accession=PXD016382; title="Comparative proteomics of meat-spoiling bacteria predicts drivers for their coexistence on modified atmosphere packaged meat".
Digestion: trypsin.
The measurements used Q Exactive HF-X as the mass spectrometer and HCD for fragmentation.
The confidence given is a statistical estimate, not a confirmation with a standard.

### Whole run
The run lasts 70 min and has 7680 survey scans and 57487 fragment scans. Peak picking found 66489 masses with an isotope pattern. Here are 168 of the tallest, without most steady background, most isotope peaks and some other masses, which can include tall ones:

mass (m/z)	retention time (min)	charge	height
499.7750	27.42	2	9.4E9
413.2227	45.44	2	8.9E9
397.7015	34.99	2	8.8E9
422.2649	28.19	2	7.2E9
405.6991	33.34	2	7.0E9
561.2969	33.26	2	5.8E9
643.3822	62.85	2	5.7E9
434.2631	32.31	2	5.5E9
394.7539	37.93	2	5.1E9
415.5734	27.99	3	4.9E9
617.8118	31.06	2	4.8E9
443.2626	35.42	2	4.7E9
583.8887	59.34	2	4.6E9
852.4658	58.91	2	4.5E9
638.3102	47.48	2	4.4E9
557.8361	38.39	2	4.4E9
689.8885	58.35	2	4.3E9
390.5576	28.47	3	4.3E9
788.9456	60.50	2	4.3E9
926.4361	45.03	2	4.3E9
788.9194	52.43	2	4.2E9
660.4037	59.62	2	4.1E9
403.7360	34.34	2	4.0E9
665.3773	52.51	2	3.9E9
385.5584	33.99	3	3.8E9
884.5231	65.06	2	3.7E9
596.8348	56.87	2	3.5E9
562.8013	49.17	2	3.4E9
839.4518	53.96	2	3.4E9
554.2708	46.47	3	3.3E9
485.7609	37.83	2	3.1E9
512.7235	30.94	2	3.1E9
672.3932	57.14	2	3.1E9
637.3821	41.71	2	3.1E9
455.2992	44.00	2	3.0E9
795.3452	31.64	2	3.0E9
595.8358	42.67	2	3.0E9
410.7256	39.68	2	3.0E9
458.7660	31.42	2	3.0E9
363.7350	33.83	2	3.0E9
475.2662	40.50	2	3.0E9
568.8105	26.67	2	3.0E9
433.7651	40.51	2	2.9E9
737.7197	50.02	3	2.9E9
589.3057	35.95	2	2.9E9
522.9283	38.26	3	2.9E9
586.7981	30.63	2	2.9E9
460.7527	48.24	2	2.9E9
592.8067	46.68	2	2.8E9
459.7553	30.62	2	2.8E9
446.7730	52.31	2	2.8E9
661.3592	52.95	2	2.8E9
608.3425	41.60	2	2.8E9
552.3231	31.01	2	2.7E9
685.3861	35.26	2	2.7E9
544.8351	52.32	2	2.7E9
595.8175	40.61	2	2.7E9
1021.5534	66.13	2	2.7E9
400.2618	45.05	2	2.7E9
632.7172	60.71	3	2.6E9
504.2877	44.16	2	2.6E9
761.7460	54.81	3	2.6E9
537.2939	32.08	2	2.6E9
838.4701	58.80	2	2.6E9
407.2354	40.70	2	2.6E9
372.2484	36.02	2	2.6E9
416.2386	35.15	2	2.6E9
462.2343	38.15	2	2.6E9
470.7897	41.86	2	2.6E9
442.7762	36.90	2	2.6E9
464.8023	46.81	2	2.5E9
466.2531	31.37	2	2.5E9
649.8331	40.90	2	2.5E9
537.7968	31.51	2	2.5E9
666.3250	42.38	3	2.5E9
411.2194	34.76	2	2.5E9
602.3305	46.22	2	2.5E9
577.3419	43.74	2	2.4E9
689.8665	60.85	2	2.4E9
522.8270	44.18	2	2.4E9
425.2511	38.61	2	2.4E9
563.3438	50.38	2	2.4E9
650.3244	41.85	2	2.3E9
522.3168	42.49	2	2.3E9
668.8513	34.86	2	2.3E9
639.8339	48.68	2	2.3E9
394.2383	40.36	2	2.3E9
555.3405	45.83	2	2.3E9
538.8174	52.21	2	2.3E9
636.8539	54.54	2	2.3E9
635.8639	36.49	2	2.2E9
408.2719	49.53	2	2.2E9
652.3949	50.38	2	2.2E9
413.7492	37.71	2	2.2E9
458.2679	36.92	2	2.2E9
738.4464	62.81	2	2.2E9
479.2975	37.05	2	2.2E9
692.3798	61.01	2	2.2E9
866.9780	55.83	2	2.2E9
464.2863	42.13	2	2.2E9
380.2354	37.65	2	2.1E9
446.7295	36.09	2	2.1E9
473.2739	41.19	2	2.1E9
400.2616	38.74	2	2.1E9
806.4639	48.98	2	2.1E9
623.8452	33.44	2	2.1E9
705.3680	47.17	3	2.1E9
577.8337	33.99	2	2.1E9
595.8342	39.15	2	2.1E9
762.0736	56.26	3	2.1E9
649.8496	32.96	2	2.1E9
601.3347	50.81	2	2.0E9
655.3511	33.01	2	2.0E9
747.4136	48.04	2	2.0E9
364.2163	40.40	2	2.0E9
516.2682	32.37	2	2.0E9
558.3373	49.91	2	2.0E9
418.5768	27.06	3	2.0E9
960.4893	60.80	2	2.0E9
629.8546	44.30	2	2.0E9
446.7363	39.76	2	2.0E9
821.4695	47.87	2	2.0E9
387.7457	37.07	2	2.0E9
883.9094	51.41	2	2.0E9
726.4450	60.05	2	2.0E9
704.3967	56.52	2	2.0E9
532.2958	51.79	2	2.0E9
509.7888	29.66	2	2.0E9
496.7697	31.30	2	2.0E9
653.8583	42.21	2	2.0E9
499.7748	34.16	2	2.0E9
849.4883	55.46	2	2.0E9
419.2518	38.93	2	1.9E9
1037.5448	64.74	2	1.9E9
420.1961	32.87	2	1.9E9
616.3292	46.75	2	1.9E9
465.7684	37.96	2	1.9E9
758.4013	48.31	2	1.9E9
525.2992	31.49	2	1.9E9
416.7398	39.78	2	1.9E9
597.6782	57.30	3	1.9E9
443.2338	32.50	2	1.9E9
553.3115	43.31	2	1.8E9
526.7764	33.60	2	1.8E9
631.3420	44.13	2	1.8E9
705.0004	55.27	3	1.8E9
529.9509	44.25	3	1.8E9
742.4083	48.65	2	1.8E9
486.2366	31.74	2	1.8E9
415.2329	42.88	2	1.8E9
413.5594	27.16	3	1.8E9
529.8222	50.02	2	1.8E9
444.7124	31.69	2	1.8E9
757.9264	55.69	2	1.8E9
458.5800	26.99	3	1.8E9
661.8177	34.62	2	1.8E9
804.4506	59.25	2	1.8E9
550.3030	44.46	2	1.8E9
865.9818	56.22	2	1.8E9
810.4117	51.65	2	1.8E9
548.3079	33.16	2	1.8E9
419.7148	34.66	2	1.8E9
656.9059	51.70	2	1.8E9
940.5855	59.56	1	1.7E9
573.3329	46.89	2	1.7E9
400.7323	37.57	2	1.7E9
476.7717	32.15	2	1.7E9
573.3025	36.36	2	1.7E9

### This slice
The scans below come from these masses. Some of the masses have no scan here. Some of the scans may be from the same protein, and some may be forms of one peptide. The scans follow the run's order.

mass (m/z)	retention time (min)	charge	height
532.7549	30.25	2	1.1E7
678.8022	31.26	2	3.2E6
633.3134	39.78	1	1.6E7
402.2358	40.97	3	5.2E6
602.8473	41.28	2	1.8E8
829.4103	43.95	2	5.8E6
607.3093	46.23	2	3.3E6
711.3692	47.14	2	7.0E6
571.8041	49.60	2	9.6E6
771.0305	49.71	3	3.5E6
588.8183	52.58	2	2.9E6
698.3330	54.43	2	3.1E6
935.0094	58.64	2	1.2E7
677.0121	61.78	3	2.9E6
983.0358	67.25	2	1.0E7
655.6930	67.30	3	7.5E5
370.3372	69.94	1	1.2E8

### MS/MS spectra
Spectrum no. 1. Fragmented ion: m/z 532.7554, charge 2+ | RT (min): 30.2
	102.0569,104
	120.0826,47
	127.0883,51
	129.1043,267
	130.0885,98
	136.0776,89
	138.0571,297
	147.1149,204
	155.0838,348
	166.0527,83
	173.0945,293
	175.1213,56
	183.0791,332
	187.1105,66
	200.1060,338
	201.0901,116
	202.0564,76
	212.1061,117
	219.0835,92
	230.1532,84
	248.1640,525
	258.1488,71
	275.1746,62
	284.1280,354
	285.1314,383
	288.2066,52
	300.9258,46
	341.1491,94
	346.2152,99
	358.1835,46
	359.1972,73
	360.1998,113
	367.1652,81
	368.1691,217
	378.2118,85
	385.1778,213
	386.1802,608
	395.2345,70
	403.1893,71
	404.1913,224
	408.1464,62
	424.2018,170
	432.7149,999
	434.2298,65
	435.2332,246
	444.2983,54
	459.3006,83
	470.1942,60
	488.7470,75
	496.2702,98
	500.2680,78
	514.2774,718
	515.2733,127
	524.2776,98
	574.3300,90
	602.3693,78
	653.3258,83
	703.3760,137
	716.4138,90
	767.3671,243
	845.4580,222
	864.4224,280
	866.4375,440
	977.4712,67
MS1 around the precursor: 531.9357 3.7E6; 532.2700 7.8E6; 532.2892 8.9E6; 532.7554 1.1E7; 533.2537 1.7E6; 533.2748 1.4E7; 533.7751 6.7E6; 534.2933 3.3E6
Peptide: EAPNEEFTK
How sure: confident, 99%
Next best: -
Protein: UvrABC system protein C (uvrC, A0A1D2JQY3)
Fragment ions:
147.1149	y1
248.1640	y2
395.2345	y3
524.2776	y4
653.3258	y5
767.3671	y6
864.4224	y7
432.7149	y7++
201.0901	b2
129.1043	y1-H2O
130.0885	y1-NH3
230.1532	y2-H2O
378.2118	y3-NH3
424.2018	y7-NH3++
183.0791	b2-H2O
102.0569	a1
173.0945	a2
341.1491	int(PNE)
470.1942	int(PNEE)
120.0826	imm. F
Looks chimeric with: AM[+15.9949]ENSAGVLR/2 at m/z 532.27, with y1 175.1213, b2 219.0835, y2 288.2066, y4 444.2983, y6 602.3693, y7 716.4138, y8 845.4580

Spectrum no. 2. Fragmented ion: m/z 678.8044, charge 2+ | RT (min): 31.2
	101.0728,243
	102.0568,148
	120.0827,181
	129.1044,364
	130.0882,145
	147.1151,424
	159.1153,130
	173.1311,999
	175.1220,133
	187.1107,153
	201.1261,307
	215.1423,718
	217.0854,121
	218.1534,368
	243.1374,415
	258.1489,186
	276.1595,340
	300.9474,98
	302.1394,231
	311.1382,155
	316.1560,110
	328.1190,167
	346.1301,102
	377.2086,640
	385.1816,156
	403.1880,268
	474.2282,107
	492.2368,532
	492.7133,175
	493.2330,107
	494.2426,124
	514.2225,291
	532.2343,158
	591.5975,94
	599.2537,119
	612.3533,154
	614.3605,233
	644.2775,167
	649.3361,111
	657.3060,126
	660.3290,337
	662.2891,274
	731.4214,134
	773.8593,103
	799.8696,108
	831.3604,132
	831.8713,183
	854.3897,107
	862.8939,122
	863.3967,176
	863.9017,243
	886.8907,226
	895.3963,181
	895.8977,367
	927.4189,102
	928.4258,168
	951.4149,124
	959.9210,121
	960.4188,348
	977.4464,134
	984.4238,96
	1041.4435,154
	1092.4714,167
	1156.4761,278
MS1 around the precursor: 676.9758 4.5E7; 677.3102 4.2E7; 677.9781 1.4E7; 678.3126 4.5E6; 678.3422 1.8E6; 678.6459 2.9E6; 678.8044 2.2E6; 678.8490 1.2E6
Peptide: TVDGPDDYATM[+15.9949]R
How sure: fairly confident, 90%
Next best: -
Protein: UvrABC system protein C (uvrC, A0A1D2JQY3)
Fragment ions:
175.1220	y1
494.2426	y4
657.3060	y5
984.4238	y8
492.7133	y8++
1041.4435	y9
1156.4761	y10
201.1261	b2
316.1560	b3
977.4464	y9-CH4SO
1092.4714	y10-CH4SO
173.1311	a2

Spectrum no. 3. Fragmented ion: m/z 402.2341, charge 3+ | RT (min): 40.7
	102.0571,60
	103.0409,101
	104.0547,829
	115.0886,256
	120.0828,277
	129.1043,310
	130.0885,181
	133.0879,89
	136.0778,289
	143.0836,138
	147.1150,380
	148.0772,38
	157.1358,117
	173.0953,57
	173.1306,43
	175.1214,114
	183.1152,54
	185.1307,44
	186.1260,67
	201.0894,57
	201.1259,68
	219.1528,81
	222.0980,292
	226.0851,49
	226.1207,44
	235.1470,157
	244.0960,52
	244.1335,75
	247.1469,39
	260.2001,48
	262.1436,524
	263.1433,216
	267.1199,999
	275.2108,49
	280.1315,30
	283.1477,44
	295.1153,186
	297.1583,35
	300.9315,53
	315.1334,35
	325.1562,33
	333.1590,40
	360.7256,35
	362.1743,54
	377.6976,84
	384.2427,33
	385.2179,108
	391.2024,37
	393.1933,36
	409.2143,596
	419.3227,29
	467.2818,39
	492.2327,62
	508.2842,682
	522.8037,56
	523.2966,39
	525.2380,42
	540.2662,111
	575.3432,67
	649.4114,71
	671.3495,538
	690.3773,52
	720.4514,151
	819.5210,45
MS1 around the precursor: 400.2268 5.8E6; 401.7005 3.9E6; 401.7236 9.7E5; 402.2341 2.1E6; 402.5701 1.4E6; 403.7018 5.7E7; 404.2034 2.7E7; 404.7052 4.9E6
Peptide: AAENVANFLKK
How sure: confident, 99%
Next best: -
Protein: Single-stranded DNA-binding protein (ssbA, A0A1D2M051)
Fragment ions:
147.1150	y1
275.2108	y2
649.4114	y5
720.4514	y6
360.7256	y6++
819.5210	y7
467.2818	y8++
143.0836	b2
129.1043	y1-H2O
130.0885	y1-NH3
522.8037	y9-H2O++
523.2966	y9-NH3++
115.0886	a2
244.1335	a3
102.0571	imm. E
120.0828	imm. F

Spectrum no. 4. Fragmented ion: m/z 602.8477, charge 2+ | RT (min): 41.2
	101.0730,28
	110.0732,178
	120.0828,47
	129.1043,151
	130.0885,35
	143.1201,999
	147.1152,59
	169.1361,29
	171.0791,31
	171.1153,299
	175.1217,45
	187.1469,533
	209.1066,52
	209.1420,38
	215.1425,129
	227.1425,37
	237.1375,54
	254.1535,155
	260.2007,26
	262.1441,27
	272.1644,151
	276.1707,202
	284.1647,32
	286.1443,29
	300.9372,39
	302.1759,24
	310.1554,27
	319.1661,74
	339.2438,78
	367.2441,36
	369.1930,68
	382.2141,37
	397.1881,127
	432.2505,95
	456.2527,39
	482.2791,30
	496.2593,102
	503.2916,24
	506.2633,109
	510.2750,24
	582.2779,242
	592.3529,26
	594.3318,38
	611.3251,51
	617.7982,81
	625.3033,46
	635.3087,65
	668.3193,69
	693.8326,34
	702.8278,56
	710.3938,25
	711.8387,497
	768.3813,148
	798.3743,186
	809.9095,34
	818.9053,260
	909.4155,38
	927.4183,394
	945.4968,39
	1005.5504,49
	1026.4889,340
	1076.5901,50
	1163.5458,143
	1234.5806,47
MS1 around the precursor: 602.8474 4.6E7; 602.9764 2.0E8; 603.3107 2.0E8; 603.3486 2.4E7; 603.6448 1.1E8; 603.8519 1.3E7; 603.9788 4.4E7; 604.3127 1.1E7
Peptide: KAAENVANFLK
How sure: fairly confident, 90%
Next best: -
Protein: Single-stranded DNA-binding protein (ssbA, A0A1D2M051)
Fragment ions:
147.1152	y1
260.2007	y2
592.3529	y5
1005.5504	y9
1076.5901	y10
945.4968	b9
129.1043	y1-H2O
130.0885	y1-NH3
254.1535	b3-NH3
382.2141	b4-H2O
496.2593	b5-H2O
594.3318	prec-NH3++
120.0828	imm. F
Looks chimeric with: GITISTAHVEYETETR/3 at m/z 602.98, with b2 171.1153, y1 175.1217, b3 272.1644, y2 276.1707, y4 506.2633, y5 635.3087, y6 798.3743, y7 927.4183, y8 1026.4889, y9 1163.5458, y10 1234.5806

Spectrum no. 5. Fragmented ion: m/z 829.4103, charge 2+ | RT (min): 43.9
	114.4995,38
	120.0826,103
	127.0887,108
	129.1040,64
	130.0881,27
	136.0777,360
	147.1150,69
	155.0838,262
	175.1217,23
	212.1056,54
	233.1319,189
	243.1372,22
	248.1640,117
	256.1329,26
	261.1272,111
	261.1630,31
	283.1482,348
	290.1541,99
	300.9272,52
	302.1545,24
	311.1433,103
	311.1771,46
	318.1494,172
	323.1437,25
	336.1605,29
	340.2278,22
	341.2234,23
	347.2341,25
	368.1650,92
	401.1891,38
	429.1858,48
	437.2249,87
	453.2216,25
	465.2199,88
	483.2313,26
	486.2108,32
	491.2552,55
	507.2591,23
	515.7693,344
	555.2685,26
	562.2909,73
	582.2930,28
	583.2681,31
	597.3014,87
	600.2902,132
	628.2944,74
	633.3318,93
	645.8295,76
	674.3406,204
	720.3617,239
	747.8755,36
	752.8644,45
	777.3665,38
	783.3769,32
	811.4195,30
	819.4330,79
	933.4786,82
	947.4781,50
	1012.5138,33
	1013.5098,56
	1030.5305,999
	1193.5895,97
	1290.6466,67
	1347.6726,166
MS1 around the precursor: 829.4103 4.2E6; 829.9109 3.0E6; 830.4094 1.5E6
Peptide: YFGPYPNVSAANETK
How sure: confident, 99%
Next best: -
Protein: UvrABC system protein C (uvrC, A0A1D2JQY3)
Fragment ions:
147.1150	y1
248.1640	y2
491.2552	y4
562.2909	y5
633.3318	y6
720.3617	y7
819.4330	y8
933.4786	y9
1030.5305	y10
515.7693	y10++
1193.5895	y11
597.3014	y11++
1290.6466	y12
645.8295	y12++
1347.6726	y13
674.3406	y13++
747.8755	y14++
311.1433	b2
368.1650	b3
465.2199	b4
129.1040	y1-H2O
130.0881	y1-NH3
1012.5138	y10-H2O
1013.5098	y10-NH3
507.2591	y10-NH3++
283.1482	a2
437.2249	a4
127.0887	int(GP-CO)
155.0838	int(GP)
212.1056	int(PN)
233.1319	int(PY-CO)
261.1272	int(PY)
302.1545	int(FGP)
311.1771	int(PNV)
318.1494	int(GPY)
120.0826	imm. F
136.0777	imm. Y

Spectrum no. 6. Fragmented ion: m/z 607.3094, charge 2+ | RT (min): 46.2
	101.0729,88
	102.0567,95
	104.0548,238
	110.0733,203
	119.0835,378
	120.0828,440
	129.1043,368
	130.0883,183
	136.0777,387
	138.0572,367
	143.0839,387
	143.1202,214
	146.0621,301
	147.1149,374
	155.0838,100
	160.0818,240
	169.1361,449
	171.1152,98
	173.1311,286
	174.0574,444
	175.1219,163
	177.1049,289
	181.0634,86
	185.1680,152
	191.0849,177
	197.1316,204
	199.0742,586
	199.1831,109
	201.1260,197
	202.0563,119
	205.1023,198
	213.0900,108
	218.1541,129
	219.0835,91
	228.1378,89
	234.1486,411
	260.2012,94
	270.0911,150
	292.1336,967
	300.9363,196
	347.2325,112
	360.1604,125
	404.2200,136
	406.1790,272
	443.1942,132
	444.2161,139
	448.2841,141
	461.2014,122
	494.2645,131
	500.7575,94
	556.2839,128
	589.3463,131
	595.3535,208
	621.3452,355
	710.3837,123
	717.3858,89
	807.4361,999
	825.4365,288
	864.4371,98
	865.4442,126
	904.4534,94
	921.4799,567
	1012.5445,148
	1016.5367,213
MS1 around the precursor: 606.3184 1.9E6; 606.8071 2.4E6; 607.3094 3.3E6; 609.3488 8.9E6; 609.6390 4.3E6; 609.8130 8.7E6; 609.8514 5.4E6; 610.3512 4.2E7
Peptide: no confident match

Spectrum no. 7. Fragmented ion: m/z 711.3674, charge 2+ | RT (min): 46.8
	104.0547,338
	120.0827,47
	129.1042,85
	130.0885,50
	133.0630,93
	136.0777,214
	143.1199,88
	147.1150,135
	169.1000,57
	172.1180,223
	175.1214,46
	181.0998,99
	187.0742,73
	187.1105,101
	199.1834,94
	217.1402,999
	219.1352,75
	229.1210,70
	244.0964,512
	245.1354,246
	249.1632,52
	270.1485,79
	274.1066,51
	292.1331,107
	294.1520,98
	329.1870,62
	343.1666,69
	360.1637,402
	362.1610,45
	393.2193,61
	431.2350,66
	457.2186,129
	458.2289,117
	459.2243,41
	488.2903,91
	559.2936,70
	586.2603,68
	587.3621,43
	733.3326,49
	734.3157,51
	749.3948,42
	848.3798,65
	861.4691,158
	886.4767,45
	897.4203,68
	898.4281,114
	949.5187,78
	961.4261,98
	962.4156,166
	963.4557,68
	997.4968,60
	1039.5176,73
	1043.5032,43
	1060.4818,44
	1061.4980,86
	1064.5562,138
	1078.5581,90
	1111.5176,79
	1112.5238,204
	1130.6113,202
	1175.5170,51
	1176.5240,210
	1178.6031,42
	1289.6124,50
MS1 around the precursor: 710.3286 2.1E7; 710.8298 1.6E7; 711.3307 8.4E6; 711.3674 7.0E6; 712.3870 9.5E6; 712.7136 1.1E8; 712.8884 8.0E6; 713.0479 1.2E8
Peptide: DAGITNDFVGGQVK at M+1
How sure: fairly confident, 90%
Next best: -
Protein: Triosephosphate isomerase (tpiA, A0A1D2K0X9)
Fragment ions:
147.1150	y1
488.2903	y5
587.3621	y6
1064.5562	y10
187.0742	b2
244.0964	b3
458.2289	b5
129.1042	y1-H2O
130.0885	y1-NH3
120.0827	imm. F

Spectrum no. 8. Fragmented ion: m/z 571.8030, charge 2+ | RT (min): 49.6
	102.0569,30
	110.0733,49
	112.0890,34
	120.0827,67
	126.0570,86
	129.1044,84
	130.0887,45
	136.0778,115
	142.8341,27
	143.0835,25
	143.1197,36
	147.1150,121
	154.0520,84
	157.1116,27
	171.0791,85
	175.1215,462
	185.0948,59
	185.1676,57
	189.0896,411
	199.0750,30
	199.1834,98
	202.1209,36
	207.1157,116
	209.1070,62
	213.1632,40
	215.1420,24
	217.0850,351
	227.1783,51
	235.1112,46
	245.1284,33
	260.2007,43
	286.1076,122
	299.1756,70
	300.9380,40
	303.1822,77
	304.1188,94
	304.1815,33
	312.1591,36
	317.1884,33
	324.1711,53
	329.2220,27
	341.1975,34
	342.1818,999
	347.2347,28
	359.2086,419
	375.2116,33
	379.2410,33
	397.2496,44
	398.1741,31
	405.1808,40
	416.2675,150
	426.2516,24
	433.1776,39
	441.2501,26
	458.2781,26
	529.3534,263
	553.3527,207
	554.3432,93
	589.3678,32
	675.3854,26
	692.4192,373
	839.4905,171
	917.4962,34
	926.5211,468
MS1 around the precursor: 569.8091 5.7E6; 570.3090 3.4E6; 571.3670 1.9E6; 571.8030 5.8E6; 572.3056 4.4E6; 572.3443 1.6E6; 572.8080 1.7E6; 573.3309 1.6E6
Peptide: SESFYLLQR
How sure: confident, 99%
Next best: -
Protein: UvrABC system protein C (uvrC, A0A1D2JQY3)
Fragment ions:
175.1215	y1
303.1822	y2
416.2675	y3
529.3534	y4
692.4192	y5
839.4905	y6
926.5211	y7
217.0850	b2
304.1188	b3
157.1116	y1-H2O
199.0750	b2-H2O
286.1076	b3-H2O
433.1776	b4-H2O
189.0896	a2
199.1834	int(LL-CO)
207.1157	int(SF-CO)
227.1783	int(LL)
235.1112	int(SF)
398.1741	int(SFY)
102.0569	imm. E
112.0890	imm. R-NH3
120.0827	imm. F
136.0778	imm. Y

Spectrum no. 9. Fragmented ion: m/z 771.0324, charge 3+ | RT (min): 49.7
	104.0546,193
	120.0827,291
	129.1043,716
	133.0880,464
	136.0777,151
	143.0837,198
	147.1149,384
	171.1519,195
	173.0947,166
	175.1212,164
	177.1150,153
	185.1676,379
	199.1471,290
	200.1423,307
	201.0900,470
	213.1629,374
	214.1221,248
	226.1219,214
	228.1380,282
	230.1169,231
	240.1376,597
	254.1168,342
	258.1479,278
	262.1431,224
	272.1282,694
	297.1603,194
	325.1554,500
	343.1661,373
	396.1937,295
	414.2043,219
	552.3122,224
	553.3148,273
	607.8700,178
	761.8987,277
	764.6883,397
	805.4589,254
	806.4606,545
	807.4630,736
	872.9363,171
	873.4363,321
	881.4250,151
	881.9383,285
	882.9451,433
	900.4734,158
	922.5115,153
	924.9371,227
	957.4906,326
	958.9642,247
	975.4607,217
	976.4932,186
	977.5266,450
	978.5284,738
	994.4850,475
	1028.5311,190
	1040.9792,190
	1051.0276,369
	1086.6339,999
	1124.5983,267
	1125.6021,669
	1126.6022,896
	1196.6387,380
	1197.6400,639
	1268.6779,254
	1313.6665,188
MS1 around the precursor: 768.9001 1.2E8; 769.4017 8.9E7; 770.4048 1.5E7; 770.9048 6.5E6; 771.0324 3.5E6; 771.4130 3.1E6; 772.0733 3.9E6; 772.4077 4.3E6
Peptide: QTMTSNDFTDRDVFGYAVDK at M+1
How sure: fairly confident, 85%
Next best: -
Protein: UvrABC system protein C (uvrC, A0A1D2JQY3)
Fragment ions:
147.1149	y1
262.1431	y2
881.4250	y15++
924.9371	y16++
975.4607	y17++
1040.9792	y18++
230.1169	b2
129.1043	y1-H2O
764.6883	prec-H2O+++
104.0546	imm. M
120.0827	imm. F
136.0777	imm. Y

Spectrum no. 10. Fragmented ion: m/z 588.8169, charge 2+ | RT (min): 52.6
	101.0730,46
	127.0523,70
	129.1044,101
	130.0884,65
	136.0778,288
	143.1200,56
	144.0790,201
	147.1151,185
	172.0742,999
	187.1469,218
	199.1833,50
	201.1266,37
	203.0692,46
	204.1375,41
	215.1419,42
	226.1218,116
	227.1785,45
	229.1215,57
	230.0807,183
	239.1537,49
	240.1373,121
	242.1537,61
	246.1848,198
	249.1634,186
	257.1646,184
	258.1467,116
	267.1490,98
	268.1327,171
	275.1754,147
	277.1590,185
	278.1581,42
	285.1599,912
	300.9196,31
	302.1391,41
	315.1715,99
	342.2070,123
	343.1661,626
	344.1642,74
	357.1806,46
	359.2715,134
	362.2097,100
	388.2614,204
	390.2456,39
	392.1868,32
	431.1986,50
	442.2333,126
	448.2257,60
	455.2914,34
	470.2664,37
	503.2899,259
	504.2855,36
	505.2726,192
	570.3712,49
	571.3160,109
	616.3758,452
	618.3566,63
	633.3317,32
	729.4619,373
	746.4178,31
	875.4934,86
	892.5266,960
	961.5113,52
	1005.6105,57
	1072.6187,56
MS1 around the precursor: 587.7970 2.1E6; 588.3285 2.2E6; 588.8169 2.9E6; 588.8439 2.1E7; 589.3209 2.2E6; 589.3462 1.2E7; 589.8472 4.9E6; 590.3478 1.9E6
Peptide: SDVAQWVIMK
How sure: doubtful, 35%
Next best: -
Protein: Colicin V production membrane protein, CvpA (BTBSAS_30031, A0A1D2L3R9), if the peptide is right
Fragment ions:
147.1151	y1
278.1581	y2
875.4934	y7
203.0692	b2
302.1391	b3
129.1044	y1-H2O
130.0884	y1-NH3
101.0730	imm. Q
Looks chimeric with: NGIYIIDLQK/2 at m/z 588.84, with b2 172.0742, y2 275.1754, b3 285.1599, y3 388.2614, b4 448.2257, y4 503.2899, y5 616.3758, y6 729.4619, y7 892.5266, y8 1005.6105

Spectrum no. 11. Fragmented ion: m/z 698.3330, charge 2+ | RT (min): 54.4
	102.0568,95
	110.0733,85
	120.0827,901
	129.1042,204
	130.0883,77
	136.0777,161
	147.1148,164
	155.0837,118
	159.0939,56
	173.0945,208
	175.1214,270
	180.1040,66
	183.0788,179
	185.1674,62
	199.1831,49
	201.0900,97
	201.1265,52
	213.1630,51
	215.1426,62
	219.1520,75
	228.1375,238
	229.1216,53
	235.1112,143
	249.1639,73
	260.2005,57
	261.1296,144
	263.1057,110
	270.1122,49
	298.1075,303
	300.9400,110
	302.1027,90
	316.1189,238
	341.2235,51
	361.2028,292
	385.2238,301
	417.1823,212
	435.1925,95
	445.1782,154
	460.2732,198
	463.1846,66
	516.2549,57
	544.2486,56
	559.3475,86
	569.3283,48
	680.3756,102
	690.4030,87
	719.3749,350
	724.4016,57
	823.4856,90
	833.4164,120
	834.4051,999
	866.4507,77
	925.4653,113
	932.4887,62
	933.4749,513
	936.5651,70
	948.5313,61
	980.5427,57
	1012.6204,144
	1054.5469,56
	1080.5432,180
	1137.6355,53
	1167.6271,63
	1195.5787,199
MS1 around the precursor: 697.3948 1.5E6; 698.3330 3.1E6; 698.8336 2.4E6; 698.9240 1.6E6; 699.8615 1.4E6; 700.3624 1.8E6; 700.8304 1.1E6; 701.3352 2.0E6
Peptide: EADFVN[+0.9840]C[+57.0215]VVWR
How sure: confident, 99%
Next best: -
Protein: Single-stranded DNA-binding protein (ssbA, A0A1D2M051)
Fragment ions:
175.1214	y1
361.2028	y2
460.2732	y3
559.3475	y4
719.3749	y5
834.4051	y6
933.4749	y7
1080.5432	y8
1195.5787	y9
201.0900	b2
316.1189	b3
463.1846	b4
183.0788	b2-H2O
298.1075	b3-H2O
445.1782	b4-H2O
544.2486	b5-H2O
102.0568	a1
173.0945	a2
435.1925	a4
235.1112	int(DF-CO)
263.1057	int(DF)
120.0827	imm. F
159.0939	imm. W

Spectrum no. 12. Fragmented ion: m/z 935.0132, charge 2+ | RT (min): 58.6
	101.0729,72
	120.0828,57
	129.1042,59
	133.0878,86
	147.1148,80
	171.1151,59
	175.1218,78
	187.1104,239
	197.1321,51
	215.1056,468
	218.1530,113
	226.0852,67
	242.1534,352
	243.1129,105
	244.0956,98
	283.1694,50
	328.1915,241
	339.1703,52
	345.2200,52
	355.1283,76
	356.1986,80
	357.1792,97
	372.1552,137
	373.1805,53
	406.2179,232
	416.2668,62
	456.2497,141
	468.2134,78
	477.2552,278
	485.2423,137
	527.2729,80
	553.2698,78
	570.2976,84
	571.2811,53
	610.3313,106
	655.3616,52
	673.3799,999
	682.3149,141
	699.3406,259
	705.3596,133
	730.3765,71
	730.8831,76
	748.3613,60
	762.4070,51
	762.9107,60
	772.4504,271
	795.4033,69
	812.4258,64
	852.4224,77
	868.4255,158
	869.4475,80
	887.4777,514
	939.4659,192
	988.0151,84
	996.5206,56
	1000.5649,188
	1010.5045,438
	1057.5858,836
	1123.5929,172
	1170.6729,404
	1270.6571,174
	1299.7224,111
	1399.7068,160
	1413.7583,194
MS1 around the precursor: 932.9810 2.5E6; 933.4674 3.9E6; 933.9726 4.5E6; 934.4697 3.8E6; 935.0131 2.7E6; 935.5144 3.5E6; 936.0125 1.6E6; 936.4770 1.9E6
Peptide: DVLQNELGIDVPVAGMAK
How sure: fairly confident, 90%
Next best: -
Protein: UvrABC system protein C (uvrC, A0A1D2JQY3)
Fragment ions:
147.1148	y1
218.1530	y2
406.2179	y4
477.2552	y5
673.3799	y7
772.4504	y8
887.4777	y9
1000.5649	y10
1057.5858	y11
1170.6729	y12
1299.7224	y13
1413.7583	y14
215.1056	b2
328.1915	b3
456.2497	b4
570.2976	b5
699.3406	b6
812.4258	b7
869.4475	b8
129.1042	y1-H2O
762.4070	y15-H2O++
553.2698	b5-NH3
682.3149	b6-NH3
795.4033	b7-NH3
852.4224	b8-NH3
187.1104	a2
197.1321	int(VP)
226.0852	int(NE-H2O)
242.1534	int(LQ)
243.1129	int(QN)
244.0956	int(NE)
339.1703	int(NEL-H2O)
356.1986	int(LQN)
357.1792	int(NEL)
372.1552	int(QNE)
485.2423	int(LQNE)
527.2729	int(PVAGMA)
101.0729	imm. Q
762.9107	y15-H2O++ M+1
Looks chimeric with: GLSDVEFIAAYSSDLQR/2 at m/z 935.98, with b2 171.1151, y1 175.1218, y3 416.2668, y6 705.3596, b7 748.3613, y7 868.4255, y8 939.4659, y9 1010.5045, y10 1123.5929, y11 1270.6571, y12 1399.7068

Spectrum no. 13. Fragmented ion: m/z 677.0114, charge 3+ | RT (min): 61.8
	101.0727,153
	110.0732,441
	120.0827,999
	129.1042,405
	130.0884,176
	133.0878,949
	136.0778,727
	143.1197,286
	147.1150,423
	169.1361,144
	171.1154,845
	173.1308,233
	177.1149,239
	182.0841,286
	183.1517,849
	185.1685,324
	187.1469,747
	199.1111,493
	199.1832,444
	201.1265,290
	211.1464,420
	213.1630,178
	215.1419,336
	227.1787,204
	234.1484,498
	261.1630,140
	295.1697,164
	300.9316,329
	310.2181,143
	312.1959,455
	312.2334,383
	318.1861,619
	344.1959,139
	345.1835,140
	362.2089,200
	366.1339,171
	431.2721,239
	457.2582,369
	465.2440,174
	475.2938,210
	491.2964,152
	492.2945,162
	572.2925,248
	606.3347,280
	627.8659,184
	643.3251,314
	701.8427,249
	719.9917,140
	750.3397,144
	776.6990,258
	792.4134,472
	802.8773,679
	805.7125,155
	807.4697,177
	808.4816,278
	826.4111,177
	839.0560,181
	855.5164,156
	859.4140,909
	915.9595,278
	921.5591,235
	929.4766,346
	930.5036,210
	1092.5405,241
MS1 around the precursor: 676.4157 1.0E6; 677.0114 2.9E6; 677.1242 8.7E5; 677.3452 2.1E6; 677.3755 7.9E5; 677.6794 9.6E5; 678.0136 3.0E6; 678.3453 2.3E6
Peptide: TPILSDYFYHWMIQSK
How sure: confident, 99%
Next best: -
Protein: Colicin V production membrane protein, CvpA (BTBSAS_30031, A0A1D2L3R9)
Fragment ions:
147.1150	y1
234.1484	y2
362.2089	y3
475.2938	y4
606.3347	y5
792.4134	y6
929.4766	y7
465.2440	y7++
1092.5405	y8
701.8427	y10++
802.8773	y12++
859.4140	y13++
915.9595	y14++
643.3251	y15+++
199.1111	b2
312.1959	b3
129.1042	y1-H2O
130.0884	y1-NH3
344.1959	y3-H2O
345.1835	y3-NH3
171.1154	a2
173.1308	int(LS-CO)
183.1517	int(PI-CO)
199.1832	int(IL-CO)
201.1265	int(LS)
211.1464	int(PI)
227.1787	int(IL)
366.1339	int(SDY)
101.0727	imm. Q
110.0732	imm. H
120.0827	imm. F
136.0778	imm. Y

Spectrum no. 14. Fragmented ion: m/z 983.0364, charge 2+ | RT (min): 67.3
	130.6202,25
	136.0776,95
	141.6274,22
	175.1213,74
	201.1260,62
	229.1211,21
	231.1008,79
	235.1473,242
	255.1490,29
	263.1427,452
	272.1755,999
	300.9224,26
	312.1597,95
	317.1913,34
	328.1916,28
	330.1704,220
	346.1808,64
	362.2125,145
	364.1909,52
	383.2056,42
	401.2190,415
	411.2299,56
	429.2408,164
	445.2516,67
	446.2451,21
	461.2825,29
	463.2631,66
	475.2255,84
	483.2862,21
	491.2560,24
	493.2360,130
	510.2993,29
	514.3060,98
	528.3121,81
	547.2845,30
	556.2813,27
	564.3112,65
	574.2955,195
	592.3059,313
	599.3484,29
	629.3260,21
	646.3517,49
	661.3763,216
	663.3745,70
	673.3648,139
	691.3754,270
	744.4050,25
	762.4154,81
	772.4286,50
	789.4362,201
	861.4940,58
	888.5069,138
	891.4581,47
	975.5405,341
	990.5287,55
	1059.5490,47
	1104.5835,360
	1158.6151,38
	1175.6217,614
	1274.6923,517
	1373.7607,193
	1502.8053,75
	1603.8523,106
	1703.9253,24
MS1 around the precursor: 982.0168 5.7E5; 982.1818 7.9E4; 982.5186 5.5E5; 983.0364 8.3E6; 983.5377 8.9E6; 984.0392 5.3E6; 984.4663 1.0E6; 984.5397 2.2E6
Peptide: VYVTEVVAESVQFLEPR
How sure: confident, 99%
Next best: -
Protein: Single-stranded DNA-binding protein (ssbA, A0A1D2M051)
Fragment ions:
175.1213	y1
272.1755	y2
401.2190	y3
514.3060	y4
661.3763	y5
789.4362	y6
888.5069	y7
975.5405	y8
1104.5835	y9
1175.6217	y10
1274.6923	y11
1373.7607	y12
1502.8053	y13
1603.8523	y14
263.1427	b2
362.2125	b3
463.2631	b4
592.3059	b5
691.3754	b6
990.5287	b9
255.1490	y2-NH3
383.2056	y3-H2O
445.2516	b4-H2O
574.2955	b5-H2O
673.3648	b6-H2O
772.4286	b7-H2O
1059.5490	b10-H2O
1158.6151	b11-H2O
235.1473	a2
564.3112	a5
201.1260	int(VT)
229.1211	int(EV)
231.1008	int(TE)
312.1597	int(VTE-H2O)
328.1916	int(EVV)
330.1704	int(VTE)
346.1808	int(YVT-H2O)
364.1909	int(YVT)
429.2408	int(VTEV)
493.2360	int(YVTE)
136.0776	imm. Y

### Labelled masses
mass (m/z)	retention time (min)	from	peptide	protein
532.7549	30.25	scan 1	EAPNEEFTK	uvrC
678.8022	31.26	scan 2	TVDGPDDYATM[+15.9949]R	uvrC
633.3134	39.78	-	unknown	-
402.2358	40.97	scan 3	AAENVANFLKK	ssbA
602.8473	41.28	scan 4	KAAENVANFLK	ssbA
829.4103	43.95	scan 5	YFGPYPNVSAANETK	uvrC
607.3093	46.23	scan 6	unknown	-
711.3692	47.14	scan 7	DAGITNDFVGGQVK at M+1	tpiA
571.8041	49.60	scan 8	SESFYLLQR	uvrC
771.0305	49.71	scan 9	QTMTSNDFTDRDVFGYAVDK at M+1	uvrC
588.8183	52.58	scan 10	SDVAQWVIMK (only a guess)	Colicin V production membrane protein, CvpA (A0A1D2L3R9), if the peptide is right
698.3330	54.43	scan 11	EADFVN[+0.9840]C[+57.0215]VVWR	ssbA
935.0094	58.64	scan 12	DVLQNELGIDVPVAGMAK	uvrC
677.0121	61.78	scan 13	TPILSDYFYHWMIQSK	Colicin V production membrane protein, CvpA (A0A1D2L3R9)
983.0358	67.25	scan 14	VYVTEVVAESVQFLEPR	ssbA
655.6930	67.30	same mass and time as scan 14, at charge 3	VYVTEVVAESVQFLEPR	ssbA
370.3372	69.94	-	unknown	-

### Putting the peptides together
- Scans 1, 2, 5, 8, 9 and 12: 6 peptides of UvrABC system protein C (uvrC, A0A1D2JQY3). These scans cover residues 125-139, 235-254, 418-429, 464-481, 505-513 and 565-573 of its 590 residues.
- Scans 3, 4, 11 and 14: 4 peptides of Single-stranded DNA-binding protein (ssbA, A0A1D2M051). These scans cover residues 45-67 and 90-106 of its 179 residues.